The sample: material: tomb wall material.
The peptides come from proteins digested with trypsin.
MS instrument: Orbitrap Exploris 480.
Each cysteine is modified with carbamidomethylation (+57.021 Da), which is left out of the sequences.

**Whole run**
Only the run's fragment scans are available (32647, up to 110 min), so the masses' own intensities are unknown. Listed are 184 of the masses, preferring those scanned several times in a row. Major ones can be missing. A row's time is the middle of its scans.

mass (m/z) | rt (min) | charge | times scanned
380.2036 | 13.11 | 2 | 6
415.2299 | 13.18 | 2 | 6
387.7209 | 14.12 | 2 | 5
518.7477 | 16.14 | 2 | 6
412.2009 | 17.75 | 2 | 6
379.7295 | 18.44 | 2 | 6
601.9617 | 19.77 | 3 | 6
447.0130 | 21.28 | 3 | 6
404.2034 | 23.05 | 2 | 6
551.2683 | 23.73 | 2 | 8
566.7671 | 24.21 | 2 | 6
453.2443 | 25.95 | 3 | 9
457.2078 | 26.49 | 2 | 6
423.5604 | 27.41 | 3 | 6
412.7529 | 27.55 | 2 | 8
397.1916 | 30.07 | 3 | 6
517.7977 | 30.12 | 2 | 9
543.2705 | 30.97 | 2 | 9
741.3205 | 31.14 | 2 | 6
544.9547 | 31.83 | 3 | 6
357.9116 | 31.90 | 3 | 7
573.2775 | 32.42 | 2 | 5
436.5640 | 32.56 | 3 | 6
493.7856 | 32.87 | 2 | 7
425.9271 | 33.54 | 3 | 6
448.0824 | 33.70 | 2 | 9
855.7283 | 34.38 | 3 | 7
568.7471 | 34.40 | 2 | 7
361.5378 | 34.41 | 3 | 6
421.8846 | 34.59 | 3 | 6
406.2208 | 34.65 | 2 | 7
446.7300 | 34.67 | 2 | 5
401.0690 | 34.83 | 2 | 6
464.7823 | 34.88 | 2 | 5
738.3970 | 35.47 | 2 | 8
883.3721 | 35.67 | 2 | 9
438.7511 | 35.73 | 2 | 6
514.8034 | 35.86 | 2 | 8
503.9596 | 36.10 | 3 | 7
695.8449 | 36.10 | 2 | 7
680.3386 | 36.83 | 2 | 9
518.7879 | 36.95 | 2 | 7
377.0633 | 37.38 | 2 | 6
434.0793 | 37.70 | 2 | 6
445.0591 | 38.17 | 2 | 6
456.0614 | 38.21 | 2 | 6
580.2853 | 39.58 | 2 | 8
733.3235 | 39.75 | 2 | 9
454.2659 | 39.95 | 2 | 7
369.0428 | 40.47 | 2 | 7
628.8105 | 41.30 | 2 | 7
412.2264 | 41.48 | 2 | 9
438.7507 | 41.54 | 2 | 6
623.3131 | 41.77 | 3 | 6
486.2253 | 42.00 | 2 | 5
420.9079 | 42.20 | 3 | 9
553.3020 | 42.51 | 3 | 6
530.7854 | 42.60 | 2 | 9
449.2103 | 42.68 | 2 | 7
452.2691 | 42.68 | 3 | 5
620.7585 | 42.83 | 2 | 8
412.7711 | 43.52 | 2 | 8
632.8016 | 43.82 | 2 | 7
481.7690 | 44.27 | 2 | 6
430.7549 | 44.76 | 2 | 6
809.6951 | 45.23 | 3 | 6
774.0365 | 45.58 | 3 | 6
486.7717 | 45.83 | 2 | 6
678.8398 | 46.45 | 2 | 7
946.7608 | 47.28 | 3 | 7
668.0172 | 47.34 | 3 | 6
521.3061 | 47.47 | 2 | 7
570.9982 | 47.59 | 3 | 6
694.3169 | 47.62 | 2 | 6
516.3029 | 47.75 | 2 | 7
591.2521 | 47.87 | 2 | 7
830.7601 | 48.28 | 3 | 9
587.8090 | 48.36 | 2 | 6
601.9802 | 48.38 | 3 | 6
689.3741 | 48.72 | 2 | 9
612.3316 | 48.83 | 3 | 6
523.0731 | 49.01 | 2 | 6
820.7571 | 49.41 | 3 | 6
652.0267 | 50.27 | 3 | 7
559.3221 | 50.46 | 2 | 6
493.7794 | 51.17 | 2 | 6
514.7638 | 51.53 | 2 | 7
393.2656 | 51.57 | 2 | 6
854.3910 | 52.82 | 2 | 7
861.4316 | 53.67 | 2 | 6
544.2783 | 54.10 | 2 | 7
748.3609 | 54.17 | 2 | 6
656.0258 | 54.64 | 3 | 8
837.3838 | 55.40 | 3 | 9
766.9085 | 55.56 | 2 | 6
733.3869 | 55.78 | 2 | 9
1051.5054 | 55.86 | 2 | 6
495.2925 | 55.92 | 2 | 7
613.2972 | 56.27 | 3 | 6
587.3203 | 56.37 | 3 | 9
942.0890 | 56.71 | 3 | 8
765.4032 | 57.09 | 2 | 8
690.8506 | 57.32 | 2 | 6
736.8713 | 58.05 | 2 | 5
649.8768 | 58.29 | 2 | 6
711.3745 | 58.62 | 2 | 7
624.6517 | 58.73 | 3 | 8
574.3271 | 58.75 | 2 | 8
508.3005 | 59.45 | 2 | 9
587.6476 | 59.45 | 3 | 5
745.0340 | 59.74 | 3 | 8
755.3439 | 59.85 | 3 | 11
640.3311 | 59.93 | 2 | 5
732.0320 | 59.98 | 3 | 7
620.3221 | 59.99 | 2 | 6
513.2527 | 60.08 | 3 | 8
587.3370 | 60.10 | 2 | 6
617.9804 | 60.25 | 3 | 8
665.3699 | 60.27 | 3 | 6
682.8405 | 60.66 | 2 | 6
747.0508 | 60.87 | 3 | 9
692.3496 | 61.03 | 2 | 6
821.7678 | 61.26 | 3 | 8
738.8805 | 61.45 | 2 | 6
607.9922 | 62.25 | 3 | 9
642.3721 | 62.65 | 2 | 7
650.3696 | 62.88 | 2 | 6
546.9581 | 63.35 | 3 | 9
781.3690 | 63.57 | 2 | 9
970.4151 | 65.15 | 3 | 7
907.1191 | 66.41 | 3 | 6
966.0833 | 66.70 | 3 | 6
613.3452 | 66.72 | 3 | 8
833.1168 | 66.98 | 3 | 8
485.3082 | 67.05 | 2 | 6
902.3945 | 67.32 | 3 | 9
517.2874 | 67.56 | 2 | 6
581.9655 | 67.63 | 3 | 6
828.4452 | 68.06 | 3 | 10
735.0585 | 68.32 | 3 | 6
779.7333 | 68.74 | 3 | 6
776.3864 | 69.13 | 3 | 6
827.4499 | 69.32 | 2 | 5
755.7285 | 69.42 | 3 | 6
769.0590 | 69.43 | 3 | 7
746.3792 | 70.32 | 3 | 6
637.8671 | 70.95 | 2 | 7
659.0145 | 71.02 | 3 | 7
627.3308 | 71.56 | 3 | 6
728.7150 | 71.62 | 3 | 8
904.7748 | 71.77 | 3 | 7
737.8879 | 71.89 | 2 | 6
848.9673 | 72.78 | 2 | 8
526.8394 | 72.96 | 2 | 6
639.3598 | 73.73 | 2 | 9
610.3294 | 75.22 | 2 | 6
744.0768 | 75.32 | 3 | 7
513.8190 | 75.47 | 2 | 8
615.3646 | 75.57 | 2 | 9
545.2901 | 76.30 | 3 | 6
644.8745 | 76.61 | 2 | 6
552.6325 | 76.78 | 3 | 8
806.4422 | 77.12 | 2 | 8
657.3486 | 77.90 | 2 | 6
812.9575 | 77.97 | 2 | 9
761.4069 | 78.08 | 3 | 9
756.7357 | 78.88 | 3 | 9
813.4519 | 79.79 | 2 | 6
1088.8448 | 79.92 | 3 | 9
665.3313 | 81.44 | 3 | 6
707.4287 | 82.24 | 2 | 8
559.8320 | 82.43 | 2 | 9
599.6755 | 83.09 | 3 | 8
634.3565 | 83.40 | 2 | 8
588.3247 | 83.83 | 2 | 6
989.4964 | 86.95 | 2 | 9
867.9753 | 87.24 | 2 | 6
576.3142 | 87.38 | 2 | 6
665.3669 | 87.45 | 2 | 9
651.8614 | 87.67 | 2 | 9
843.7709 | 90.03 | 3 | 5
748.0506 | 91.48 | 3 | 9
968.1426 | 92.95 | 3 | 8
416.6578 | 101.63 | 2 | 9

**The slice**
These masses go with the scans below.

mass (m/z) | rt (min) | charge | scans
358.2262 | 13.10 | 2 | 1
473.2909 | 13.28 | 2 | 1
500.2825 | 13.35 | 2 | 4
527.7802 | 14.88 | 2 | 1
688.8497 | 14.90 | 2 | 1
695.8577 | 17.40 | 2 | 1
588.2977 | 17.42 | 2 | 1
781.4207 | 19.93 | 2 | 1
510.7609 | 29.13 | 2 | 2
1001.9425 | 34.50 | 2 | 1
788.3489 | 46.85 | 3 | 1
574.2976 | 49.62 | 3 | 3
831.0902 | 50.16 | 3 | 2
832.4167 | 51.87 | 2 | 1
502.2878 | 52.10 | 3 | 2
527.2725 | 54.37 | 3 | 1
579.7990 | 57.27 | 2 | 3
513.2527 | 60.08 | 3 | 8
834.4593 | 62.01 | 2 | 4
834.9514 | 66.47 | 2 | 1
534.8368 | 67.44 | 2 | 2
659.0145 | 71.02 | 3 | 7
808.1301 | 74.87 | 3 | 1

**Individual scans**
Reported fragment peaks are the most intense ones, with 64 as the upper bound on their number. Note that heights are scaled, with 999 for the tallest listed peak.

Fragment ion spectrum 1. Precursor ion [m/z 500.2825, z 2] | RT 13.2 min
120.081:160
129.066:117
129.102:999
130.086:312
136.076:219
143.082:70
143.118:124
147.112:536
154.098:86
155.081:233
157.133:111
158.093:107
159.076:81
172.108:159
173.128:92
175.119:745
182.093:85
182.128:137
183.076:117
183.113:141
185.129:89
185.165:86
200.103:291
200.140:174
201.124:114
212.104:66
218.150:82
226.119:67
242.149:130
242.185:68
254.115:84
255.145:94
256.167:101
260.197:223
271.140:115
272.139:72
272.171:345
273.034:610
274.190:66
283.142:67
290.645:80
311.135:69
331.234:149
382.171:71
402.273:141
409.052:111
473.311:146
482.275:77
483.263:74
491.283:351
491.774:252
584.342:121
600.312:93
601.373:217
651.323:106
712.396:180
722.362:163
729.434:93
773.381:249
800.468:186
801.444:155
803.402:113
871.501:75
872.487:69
Fragment assignments: y1-H2O 129.102; y1-NH3 130.086; y1 147.112; a2 172.108; b2-H2O 182.093; b2-NH3 183.076; b2 200.103; y2-H2O 242.185; b3-NH3 254.115; int(AAL) 256.167; y2 260.197; b3 271.140; y3 331.234; b4-NH3 382.171; y4 402.273; y5 473.311; parent-H2O++ 491.283; parent-NH3++ 491.774; y6-NH3 584.342; y6 601.373; b7-H2O 651.323; y7-NH3 712.396; b8-H2O 722.362; y7 729.434; y8 800.468; y9 871.501
Proposed peptides:
1. QAAQQAAALK (99%)

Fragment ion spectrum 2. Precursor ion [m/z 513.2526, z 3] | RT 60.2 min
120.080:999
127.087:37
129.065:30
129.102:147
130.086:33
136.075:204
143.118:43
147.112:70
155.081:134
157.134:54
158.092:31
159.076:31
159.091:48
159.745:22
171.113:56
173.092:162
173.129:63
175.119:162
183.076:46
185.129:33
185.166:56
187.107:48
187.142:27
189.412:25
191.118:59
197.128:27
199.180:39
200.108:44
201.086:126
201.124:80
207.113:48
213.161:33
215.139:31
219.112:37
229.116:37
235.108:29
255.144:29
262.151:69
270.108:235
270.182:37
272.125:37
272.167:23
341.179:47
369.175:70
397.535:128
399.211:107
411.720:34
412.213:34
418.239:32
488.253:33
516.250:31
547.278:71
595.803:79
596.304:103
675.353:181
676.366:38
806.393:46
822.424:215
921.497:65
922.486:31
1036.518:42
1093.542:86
Fragment assignments: imm. F 120.080; int(PG-CO) 127.087; imm. Y 136.075; int(PG) 155.081; y1-NH3 158.092; a2 173.092; y1 175.119; b2-H2O 183.076; int(AF-CO) 191.118; y3++ 200.108; b2 201.086; int(AF) 219.112; y2 262.151; int(PGD) 270.108; int(GDV) 272.125; int(PGDV) 369.175; y10+++ 397.535; y3 399.211; y6++ 411.720; y9++ 547.278; y10++ 595.803; y10++ M+1 596.304; y5 675.353; y6 822.424; y7 921.497; y8 1036.518; y9 1093.542
Proposed peptides:
1. EAFPGDVFYLHSR (99%)

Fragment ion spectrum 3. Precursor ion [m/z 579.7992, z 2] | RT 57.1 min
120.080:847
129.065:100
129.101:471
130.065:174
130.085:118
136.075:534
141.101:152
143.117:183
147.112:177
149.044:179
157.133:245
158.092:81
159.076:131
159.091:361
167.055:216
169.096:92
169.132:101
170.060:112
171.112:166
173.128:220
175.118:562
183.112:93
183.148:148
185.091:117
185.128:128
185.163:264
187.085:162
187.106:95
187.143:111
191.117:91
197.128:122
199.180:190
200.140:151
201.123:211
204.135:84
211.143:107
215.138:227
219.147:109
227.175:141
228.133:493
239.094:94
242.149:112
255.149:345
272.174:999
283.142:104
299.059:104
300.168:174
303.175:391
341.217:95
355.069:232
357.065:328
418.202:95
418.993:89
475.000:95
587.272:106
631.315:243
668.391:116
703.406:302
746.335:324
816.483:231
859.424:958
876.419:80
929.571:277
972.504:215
Fragment assignments: y1-NH3 158.092; imm. W 159.091; y1 175.118; a2 272.174; b2 300.168; y3 303.175; y4 418.202; y6 631.315; y7 746.335; y8 859.424; y9 972.504
Proposed peptides:
1. WILDNVDGAR (98%)

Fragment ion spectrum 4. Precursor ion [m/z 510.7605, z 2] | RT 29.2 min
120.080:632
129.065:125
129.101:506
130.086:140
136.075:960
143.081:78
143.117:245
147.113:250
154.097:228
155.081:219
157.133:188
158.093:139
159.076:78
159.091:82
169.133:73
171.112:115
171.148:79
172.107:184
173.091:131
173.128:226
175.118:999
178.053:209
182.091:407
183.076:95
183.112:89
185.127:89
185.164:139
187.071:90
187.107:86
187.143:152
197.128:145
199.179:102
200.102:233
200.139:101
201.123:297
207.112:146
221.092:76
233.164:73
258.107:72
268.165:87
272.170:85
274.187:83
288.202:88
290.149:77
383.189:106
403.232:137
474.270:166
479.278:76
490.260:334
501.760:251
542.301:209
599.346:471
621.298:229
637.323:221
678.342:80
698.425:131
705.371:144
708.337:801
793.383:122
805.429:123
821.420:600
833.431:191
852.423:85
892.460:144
Fragment assignments: y1-NH3 158.093; a2 172.107; y1 175.118; b2-H2O 182.091; b2-NH3 183.076; b2 200.102; y2 290.149; b4-NH3 383.189; y3 403.232; y4 474.270; parent-H2O++ 501.760; y5 621.298; y6 708.337; y7 821.420; y8 892.460
Proposed peptides:
1. QAISM(ox)ALDR (99%)

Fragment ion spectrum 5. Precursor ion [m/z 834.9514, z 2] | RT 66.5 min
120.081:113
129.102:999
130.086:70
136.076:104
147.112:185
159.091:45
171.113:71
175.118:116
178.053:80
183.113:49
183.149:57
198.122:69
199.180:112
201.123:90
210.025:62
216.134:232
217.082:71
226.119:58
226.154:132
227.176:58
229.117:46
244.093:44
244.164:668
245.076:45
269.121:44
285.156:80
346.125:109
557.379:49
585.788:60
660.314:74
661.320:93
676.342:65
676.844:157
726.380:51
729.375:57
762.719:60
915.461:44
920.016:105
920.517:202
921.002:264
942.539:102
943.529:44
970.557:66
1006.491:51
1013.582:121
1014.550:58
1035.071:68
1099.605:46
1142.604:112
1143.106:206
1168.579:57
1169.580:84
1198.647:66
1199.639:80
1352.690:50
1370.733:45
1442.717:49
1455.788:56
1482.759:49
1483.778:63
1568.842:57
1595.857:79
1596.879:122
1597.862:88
Fragment assignments: y1 175.118; a2 199.180; b2 227.176; y5 557.379; y9 942.539; y10 1013.582; y11 1142.604; y12 1199.639; y14 1442.717
Proposed peptides:
1. LLDQGQ(deam)AGDNVGLLVR (60%)
2. LLDQGQAGDN(deam)VGLLVR (20%)
3. LLDQ(deam)GQAGDNVGLLVR (5%)

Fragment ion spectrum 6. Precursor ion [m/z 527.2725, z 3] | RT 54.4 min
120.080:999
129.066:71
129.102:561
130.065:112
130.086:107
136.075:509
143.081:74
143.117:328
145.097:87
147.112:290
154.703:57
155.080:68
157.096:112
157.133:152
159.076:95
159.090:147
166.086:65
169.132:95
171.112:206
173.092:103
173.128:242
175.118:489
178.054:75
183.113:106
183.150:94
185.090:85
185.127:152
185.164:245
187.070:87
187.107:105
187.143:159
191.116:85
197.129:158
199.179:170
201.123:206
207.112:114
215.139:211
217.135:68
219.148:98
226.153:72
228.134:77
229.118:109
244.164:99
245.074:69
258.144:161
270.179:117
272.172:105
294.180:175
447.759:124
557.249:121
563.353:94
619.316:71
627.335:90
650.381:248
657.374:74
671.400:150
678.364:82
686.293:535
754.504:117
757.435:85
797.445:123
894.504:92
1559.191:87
Fragment assignments: imm. F 120.080; y1-H2O 129.102; y1-NH3 130.086; y1 147.112; b3++ 157.096; y3++ 197.129; b2 226.153; int(SGL) 258.144; int(GLV) 270.179; y2 294.180; y8++ 447.759; b5 557.249; y5 563.353; y6 650.381; b6 686.293; y7 797.445; y8 894.504
Proposed peptides:
1. KPSEDEPFSGLVFK (99%)

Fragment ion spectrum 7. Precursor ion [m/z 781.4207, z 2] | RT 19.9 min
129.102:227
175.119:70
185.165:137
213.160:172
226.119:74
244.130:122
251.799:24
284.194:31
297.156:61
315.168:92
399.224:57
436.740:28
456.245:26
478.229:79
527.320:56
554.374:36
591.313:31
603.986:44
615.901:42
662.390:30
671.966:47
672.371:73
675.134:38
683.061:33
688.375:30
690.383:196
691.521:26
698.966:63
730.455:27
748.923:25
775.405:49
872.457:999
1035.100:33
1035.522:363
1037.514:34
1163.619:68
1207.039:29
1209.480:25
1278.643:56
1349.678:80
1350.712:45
Fragment assignments: y1 175.119; a2 185.165; b2 213.160; int(DK) 244.130; b3 284.194; int(ADK) 315.168; b4 399.224; int(ADKY) 478.229; b5 527.320; a6 662.390; b6-H2O 672.371; y6 688.375; b6 690.383; y7 775.405; y8 872.457; y9 1035.522; y10 1163.619; y11 1278.643; y12 1349.678
Proposed peptides:
1. VLADKYPSATNVQR (99%)

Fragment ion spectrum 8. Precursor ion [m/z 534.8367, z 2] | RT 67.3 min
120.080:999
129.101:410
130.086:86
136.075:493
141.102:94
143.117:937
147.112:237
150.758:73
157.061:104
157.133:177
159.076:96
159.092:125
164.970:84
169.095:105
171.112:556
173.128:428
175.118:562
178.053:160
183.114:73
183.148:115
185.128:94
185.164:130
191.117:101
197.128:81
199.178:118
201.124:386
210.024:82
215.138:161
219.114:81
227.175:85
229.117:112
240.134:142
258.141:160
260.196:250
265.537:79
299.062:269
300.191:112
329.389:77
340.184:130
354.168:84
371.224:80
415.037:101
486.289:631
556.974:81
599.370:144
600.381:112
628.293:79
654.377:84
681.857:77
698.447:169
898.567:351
Fragment assignments: y1-H2O 129.101; y1-NH3 130.086; a2 143.117; y1 147.112; b2 171.112; b3-H2O 240.134; b3 258.141; y2 260.196; y5++ 300.191; int(LPQ(deam)) 340.184; b4 371.224; y4 486.289; y5 599.370; y6 698.447; y8 898.567
Proposed peptides:
1. AVSLVLPQ(deam)LK (98%)

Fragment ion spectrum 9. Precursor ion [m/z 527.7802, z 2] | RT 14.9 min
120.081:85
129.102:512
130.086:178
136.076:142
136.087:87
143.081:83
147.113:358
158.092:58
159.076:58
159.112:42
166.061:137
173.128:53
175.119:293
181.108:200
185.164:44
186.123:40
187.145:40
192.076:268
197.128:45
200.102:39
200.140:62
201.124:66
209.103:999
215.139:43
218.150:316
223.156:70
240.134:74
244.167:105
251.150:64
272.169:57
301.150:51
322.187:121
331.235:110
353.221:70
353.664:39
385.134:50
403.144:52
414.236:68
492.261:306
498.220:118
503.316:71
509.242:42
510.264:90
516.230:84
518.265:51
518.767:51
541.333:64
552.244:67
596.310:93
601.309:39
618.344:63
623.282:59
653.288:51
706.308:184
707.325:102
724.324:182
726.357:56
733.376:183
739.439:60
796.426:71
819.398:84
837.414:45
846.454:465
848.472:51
Fragment assignments: y1-H2O 129.102; y1-NH3 130.086; y1 147.113; a2 181.108; int(TI-CO) 187.145; int(TI-H2O) 197.128; y2-H2O 200.140; y2-NH3 201.124; b2 209.103; int(TI) 215.139; y2 218.150; int(HL-CO) 223.156; int(HL) 251.150; b3 322.187; y3 331.235; b7-H2O++ 353.664; int(DDAT) 403.144; y9++ 492.261; y5 503.316; parent-H2O++ 518.767; b5 552.244; y6 618.344; b6 623.282; b7-H2O 706.308; b7 724.324; y7 733.376; b8-H2O 819.398; b8 837.414; y8 846.454
Proposed peptides:
1. AHLDDATIAK (99%)

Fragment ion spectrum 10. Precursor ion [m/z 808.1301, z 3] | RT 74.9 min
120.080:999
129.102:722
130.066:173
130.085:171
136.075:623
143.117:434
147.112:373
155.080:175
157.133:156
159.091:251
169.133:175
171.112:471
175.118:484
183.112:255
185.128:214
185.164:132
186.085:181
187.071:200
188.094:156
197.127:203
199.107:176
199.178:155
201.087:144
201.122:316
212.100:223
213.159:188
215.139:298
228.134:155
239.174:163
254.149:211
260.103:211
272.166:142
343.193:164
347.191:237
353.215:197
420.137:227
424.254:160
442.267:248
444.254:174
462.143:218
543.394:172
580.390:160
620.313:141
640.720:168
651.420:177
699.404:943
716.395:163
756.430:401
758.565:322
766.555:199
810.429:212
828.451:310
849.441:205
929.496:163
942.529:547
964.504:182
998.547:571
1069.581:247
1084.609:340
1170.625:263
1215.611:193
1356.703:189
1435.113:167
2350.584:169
Fragment assignments: imm. F 120.080; y1-H2O 129.102; y2-NH3++ 130.066; y1-NH3 130.085; a2 143.117; y1 147.112; b2 171.112; int(PGV) 254.149; int(ALSA) 343.193; y3 347.191; b4-H2O 353.215; b5-H2O 424.254; b5 442.267; int(PLKQIA) 651.420; y7 699.404; y8-H2O 810.429; y8 828.451; y18++ 942.529; y10 998.547; y11 1069.581
Proposed peptides:
1. VALSAPLKQIAFNAGLEPGVVAEK (90%)

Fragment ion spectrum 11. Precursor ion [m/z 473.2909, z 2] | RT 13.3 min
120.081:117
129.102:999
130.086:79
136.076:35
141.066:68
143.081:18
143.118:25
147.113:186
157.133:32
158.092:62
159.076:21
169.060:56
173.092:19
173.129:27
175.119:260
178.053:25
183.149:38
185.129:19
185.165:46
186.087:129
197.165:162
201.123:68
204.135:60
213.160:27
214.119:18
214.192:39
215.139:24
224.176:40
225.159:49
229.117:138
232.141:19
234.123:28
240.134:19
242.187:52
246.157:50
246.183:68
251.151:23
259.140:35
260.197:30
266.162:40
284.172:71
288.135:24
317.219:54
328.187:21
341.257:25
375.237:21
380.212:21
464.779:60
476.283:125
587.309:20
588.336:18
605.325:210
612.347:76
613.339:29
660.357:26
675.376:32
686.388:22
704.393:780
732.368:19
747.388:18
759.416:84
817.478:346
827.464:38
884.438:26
Fragment assignments: none made
Proposed peptides: unidentified

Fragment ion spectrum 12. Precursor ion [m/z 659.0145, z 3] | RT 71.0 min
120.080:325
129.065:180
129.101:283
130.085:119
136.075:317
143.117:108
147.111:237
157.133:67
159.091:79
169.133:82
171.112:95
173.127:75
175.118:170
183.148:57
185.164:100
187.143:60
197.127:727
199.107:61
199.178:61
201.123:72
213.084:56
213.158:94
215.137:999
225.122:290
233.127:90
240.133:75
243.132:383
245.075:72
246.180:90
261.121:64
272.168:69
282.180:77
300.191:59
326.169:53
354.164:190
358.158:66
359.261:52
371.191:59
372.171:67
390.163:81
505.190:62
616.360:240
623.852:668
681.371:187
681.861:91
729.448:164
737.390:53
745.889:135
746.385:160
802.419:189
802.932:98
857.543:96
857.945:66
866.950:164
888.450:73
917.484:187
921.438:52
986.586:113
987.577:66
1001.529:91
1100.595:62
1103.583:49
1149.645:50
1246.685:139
Fragment assignments: int(GA) 129.065; y1-H2O 129.101; y1-NH3 130.085; imm. Y 136.075; int(IG-CO) 143.117; y1 147.111; int(IG) 171.112; int(LV-CO) 185.164; int(DP) 213.084; int(LV) 213.158; a2 215.137; b2-H2O 225.122; int(PY-CO) 233.127; b2 243.132; int(ED) 245.075; y2 246.180; int(PY) 261.121; b3-H2O 354.164; int(LED) 358.158; y3 359.261; int(IGAE) 371.191; b3 372.171; int(PYE) 390.163; int(EDPY) 505.190; y6 616.360; y11++ 623.852; y12++ 681.371; y7 729.448; y13-NH3++ 737.390; y13++ 745.889; y13++ M+1 746.385; y14++ 802.419; y8 857.543; y15-H2O++ 857.945; y15++ 866.950; y9 986.586; y10 1149.645; y11 1246.685
Proposed peptides:
1. EIELEDPYEKIGAELVK (99%)

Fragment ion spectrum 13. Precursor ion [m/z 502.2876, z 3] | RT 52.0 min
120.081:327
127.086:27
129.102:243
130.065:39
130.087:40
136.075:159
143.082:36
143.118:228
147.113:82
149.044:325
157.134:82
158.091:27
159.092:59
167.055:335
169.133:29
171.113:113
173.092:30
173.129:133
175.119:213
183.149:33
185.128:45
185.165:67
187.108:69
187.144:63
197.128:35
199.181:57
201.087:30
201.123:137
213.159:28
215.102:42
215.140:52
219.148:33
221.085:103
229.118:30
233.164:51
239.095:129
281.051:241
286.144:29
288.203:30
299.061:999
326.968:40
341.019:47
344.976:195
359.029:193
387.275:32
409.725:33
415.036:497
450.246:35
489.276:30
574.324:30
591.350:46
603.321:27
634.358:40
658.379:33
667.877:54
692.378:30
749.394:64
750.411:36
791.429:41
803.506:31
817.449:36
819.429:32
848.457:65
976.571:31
Fragment assignments: imm. F 120.081; a2 143.118; y1-NH3 158.091; b2 171.113; y1 175.119; y3 450.246; y5 634.358; y12++ 667.877; y6 749.394; y7 848.457; y8 976.571
Proposed peptides:
1. AVTGSLKVDLAQFR (99%)

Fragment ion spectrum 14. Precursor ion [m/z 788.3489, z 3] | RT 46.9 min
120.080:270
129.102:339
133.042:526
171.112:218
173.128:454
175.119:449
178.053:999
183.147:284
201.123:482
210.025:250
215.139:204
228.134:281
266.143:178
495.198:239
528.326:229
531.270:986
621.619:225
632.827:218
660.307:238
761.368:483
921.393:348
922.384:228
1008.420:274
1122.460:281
Fragment assignments: imm. C(cam) 133.042; a2 173.128; y1 175.119; b2 201.123; y4++ 266.143; y4 531.270; y5 660.307; y6 761.368; y7 921.393; y8 1008.420; y9 1122.460
Proposed peptides:
1. SLCSPCGPTPLANSCTEPCVR (90%)

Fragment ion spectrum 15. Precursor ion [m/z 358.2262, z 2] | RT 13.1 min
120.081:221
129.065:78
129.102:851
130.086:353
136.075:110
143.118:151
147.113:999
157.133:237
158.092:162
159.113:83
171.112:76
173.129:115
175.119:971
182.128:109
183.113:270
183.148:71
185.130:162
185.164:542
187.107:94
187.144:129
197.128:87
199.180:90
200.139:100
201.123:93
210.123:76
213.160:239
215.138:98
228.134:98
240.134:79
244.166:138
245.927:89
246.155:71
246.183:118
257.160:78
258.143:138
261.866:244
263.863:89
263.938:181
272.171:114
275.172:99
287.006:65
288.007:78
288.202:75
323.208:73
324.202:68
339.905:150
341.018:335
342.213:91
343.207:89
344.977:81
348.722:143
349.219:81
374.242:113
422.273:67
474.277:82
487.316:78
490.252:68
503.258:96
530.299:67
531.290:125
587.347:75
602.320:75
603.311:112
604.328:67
Fragment assignments: y1-H2O 129.102; y1-NH3 130.086; y1 147.113; b2-H2O 182.128; b2-NH3 183.113; y2-NH3 187.107; b2 200.139; int(VAG) 228.134; y3-H2O 257.160; y3-NH3 258.143; y3 275.172; b4-H2O 324.202; b4 342.213; parent-H2O++ 349.219; y4 374.242; y7 587.347
Proposed peptides:
1. KAAAVAGK (65%)
2. KAAAVGAK (5%)

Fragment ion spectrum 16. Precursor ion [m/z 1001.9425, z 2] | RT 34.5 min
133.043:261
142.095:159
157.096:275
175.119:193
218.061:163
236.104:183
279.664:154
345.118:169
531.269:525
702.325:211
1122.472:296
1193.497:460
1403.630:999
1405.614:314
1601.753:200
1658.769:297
Compared with scan 14, the neutral mass is about 360.15 Da lighter. Shared peaks include scan 14's y1, y4 and y9.
Fragment assignments: imm. C(cam) 133.043; a2 157.096; y1 175.119; int(CG) 218.061; b3 345.118; y4 531.269; y12++ 702.325; y9 1122.472; y10 1193.497; y12 1403.630; y14 1601.753; y15 1658.769
Proposed peptides:
1. SPCGPTPLANSCTEPCVR (90%)

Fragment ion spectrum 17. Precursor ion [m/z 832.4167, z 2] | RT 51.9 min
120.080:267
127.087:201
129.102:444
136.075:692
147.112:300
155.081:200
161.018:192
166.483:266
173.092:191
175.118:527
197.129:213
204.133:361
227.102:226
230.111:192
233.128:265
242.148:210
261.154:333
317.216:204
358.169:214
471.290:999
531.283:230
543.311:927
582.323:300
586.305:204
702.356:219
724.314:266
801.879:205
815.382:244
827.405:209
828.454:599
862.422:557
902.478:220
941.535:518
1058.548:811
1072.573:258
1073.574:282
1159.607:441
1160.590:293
Fragment assignments: none made
Proposed peptides: unassigned
Some peaks fit a peptide that may have been co-isolated: STGPYSMITQQPLGGK (2+, m/z 832.92): y1 147.112; y2 204.133; y3 261.154; y5 471.290; y8 828.454; y9 941.535; y11 1159.607

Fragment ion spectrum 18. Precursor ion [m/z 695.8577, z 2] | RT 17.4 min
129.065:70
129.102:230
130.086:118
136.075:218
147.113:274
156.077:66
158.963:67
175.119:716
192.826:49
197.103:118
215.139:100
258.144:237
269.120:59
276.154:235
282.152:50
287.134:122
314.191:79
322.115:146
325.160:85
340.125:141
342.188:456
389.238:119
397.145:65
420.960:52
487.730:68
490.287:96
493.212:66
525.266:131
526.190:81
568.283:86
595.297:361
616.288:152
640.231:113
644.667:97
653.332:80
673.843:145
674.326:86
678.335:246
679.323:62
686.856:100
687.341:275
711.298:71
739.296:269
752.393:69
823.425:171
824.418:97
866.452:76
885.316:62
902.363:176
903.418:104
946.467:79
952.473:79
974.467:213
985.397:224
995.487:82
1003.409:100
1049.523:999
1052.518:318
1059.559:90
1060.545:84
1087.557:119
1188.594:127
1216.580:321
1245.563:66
Fragment assignments: b2 129.065; imm. Y 136.075; y1 175.119; a4 314.191; b4-NH3 325.160; b4 342.188; y9++ 525.266; b6 568.283; parent-H2O++ 686.856; parent-NH3++ 687.341; y6 752.393; y7 823.425; a10 946.467; y8 952.473; b10 974.467; y9 1049.523; y10-NH3 1188.594; b12 1216.580
Proposed peptides:
1. GAGRPEATYAVE(me)R (40%)

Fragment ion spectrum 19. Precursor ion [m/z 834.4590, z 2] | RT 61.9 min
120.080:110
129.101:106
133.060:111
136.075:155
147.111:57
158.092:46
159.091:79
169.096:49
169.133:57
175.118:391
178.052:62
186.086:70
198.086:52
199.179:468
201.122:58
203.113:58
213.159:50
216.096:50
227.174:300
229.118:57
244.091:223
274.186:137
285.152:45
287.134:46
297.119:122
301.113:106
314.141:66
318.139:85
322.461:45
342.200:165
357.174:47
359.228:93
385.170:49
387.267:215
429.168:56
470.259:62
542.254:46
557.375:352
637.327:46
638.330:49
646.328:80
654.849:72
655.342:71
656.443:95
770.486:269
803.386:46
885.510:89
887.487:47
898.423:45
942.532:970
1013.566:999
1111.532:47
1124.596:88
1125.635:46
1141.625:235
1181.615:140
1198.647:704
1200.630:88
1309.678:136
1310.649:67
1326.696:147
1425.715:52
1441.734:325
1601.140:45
Fragment assignments: y1-NH3 158.092; y1 175.118; int(QG) 186.086; a2 199.179; int(LD-CO) 201.122; int(LV) 213.159; int(DQ-CO) 216.096; b2 227.174; int(LD) 229.118; int(DQ) 244.091; y2 274.186; int(DQG) 301.113; int(QGQ) 314.141; b3 342.200; int(LDQ) 357.174; y3 387.267; int(DQGQ) 429.168; b4 470.259; y5 557.375; b6-H2O 637.327; y13-H2O++ 654.849; b6 655.342; y6 656.443; y7 770.486; y8 885.510; b9 898.423; y9 942.532; y10 1013.566; b11 1111.532; y11-NH3 1124.596; y11 1141.625; y12-NH3 1181.615; y12 1198.647; y13-NH3 1309.678; y13 1326.696; y14 1441.734
Proposed peptides:
1. LLDQGQAGDNVGLLVR (99%)

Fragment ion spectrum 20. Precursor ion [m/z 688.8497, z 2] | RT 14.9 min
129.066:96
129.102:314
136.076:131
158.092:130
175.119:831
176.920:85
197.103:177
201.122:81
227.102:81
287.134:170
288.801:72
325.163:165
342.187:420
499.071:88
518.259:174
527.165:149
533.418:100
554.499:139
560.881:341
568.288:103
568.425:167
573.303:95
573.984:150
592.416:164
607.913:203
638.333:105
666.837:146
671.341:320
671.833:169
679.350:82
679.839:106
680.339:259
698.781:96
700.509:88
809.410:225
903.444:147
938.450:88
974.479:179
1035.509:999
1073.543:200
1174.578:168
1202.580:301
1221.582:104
Fragment assignments: b2 129.066; imm. Y 136.076; a3 158.092; y1 175.119; int(PE) 227.102; y2-NH3 287.134; b4-NH3 325.163; b4 342.187; y9++ 518.259; b6 568.288; parent-H2O++ 679.839; parent-NH3++ 680.339; y7 809.410; b9 903.444; y8 938.450; b10 974.479; y9 1035.509; b11 1073.543; y10-NH3 1174.578; b12 1202.580
Proposed peptides:
1. GAGRPEATYAVER (99%)

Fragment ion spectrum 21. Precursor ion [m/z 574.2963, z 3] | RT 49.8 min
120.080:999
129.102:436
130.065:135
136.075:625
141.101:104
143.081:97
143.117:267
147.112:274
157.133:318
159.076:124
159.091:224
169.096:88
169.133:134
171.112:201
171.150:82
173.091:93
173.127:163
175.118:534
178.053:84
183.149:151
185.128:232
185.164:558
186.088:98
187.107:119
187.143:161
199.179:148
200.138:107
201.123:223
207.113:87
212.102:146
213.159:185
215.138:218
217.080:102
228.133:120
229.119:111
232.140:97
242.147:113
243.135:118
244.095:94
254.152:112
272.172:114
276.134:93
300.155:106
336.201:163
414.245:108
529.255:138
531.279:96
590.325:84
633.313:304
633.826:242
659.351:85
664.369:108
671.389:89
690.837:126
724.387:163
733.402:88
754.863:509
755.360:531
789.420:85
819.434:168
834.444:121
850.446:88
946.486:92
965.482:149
Fragment assignments: imm. F 120.080; y1 175.118; a2 185.164; b2 213.159; int(LGA) 242.147; int(GFA) 276.134; y6++ 336.201; y4 414.245; y10++ 531.279; y12++ 633.313; y6 671.389; y13++ 690.837; y15++ 754.863; y15++ M+1 755.360
Proposed peptides:
1. VLGADGFGFADTRPAAR (90%)

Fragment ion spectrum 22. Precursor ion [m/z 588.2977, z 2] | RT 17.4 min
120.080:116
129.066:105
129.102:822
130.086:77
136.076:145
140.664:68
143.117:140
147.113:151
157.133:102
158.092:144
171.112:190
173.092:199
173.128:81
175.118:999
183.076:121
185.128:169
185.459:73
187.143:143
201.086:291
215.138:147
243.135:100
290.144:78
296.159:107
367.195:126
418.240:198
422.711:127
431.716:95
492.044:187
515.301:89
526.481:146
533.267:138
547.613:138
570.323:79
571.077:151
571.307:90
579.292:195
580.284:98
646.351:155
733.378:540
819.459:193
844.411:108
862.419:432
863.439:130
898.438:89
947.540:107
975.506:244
Fragment assignments: int(AL-CO) 157.133; y1-NH3 158.092; a2 173.092; y1 175.118; b2-H2O 183.076; int(AL) 185.128; b2 201.086; int(LE-CO) 215.138; int(LE) 243.135; y2 290.144; b3-H2O 296.159; y6++ 367.195; y3 418.240; y7-H2O++ 422.711; y7++ 431.716; y4 533.267; parent-H2O++ 579.292; y5 646.351; y6 733.378; y7-H2O 844.411; y7 862.419; y8 975.506
Proposed peptides:
1. EALESLDKDR (99%)

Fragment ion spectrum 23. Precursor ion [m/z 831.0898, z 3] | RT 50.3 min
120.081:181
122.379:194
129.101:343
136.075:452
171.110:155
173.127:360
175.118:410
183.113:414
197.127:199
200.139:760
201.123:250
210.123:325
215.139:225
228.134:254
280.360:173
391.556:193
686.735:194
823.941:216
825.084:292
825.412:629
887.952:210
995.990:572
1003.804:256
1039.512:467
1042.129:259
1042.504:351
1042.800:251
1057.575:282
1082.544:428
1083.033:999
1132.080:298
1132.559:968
Fragment assignments: y1 175.118; a2 200.139; b2-H2O 210.123; b2 228.134; y13++ 823.941; parent-H2O+++ 825.084; parent-NH3+++ 825.412; y14++ 887.952; y16++ 995.990; y17++ 1039.512; y18++ 1083.033; y19++ 1132.559
Proposed peptides:
1. QVVSSSEQLQSCQ(deam)TEIIELRR (45%)
2. QVVSSSEQLQ(deam)SCQTEIIELRR (30%)
3. QVVSSSEQ(deam)LQSCQTEIIELRR (5%)

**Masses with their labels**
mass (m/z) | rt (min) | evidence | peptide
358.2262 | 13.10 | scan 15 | KAAAVAGK (uncertain)
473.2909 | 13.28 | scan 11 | unknown
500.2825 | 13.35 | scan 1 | QAAQQAAALK
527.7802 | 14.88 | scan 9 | AHLDDATIAK
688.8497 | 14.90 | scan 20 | GAGRPEATYAVER
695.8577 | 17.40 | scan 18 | GAGRPEATYAVE(me)R (only a guess)
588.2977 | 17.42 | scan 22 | EALESLDKDR
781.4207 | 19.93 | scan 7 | VLADKYPSATNVQR
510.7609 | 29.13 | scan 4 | QAISM(ox)ALDR
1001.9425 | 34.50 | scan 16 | SPCGPTPLANSCTEPCVR
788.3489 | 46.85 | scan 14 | SLCSPCGPTPLANSCTEPCVR
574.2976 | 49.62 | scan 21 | VLGADGFGFADTRPAAR
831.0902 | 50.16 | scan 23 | QVVSSSEQLQSCQ(deam)TEIIELRR (only a guess)
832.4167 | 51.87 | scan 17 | unknown
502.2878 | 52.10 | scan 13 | AVTGSLKVDLAQFR
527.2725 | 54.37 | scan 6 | KPSEDEPFSGLVFK
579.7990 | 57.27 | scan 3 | WILDNVDGAR
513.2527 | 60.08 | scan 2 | EAFPGDVFYLHSR
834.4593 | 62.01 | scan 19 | LLDQGQAGDNVGLLVR
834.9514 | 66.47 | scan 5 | LLDQGQ(deam)AGDNVGLLVR (site uncertain)
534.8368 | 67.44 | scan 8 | AVSLVLPQ(deam)LK
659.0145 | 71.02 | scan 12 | EIELEDPYEKIGAELVK
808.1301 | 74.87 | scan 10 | VALSAPLKQIAFNAGLEPGVVAEK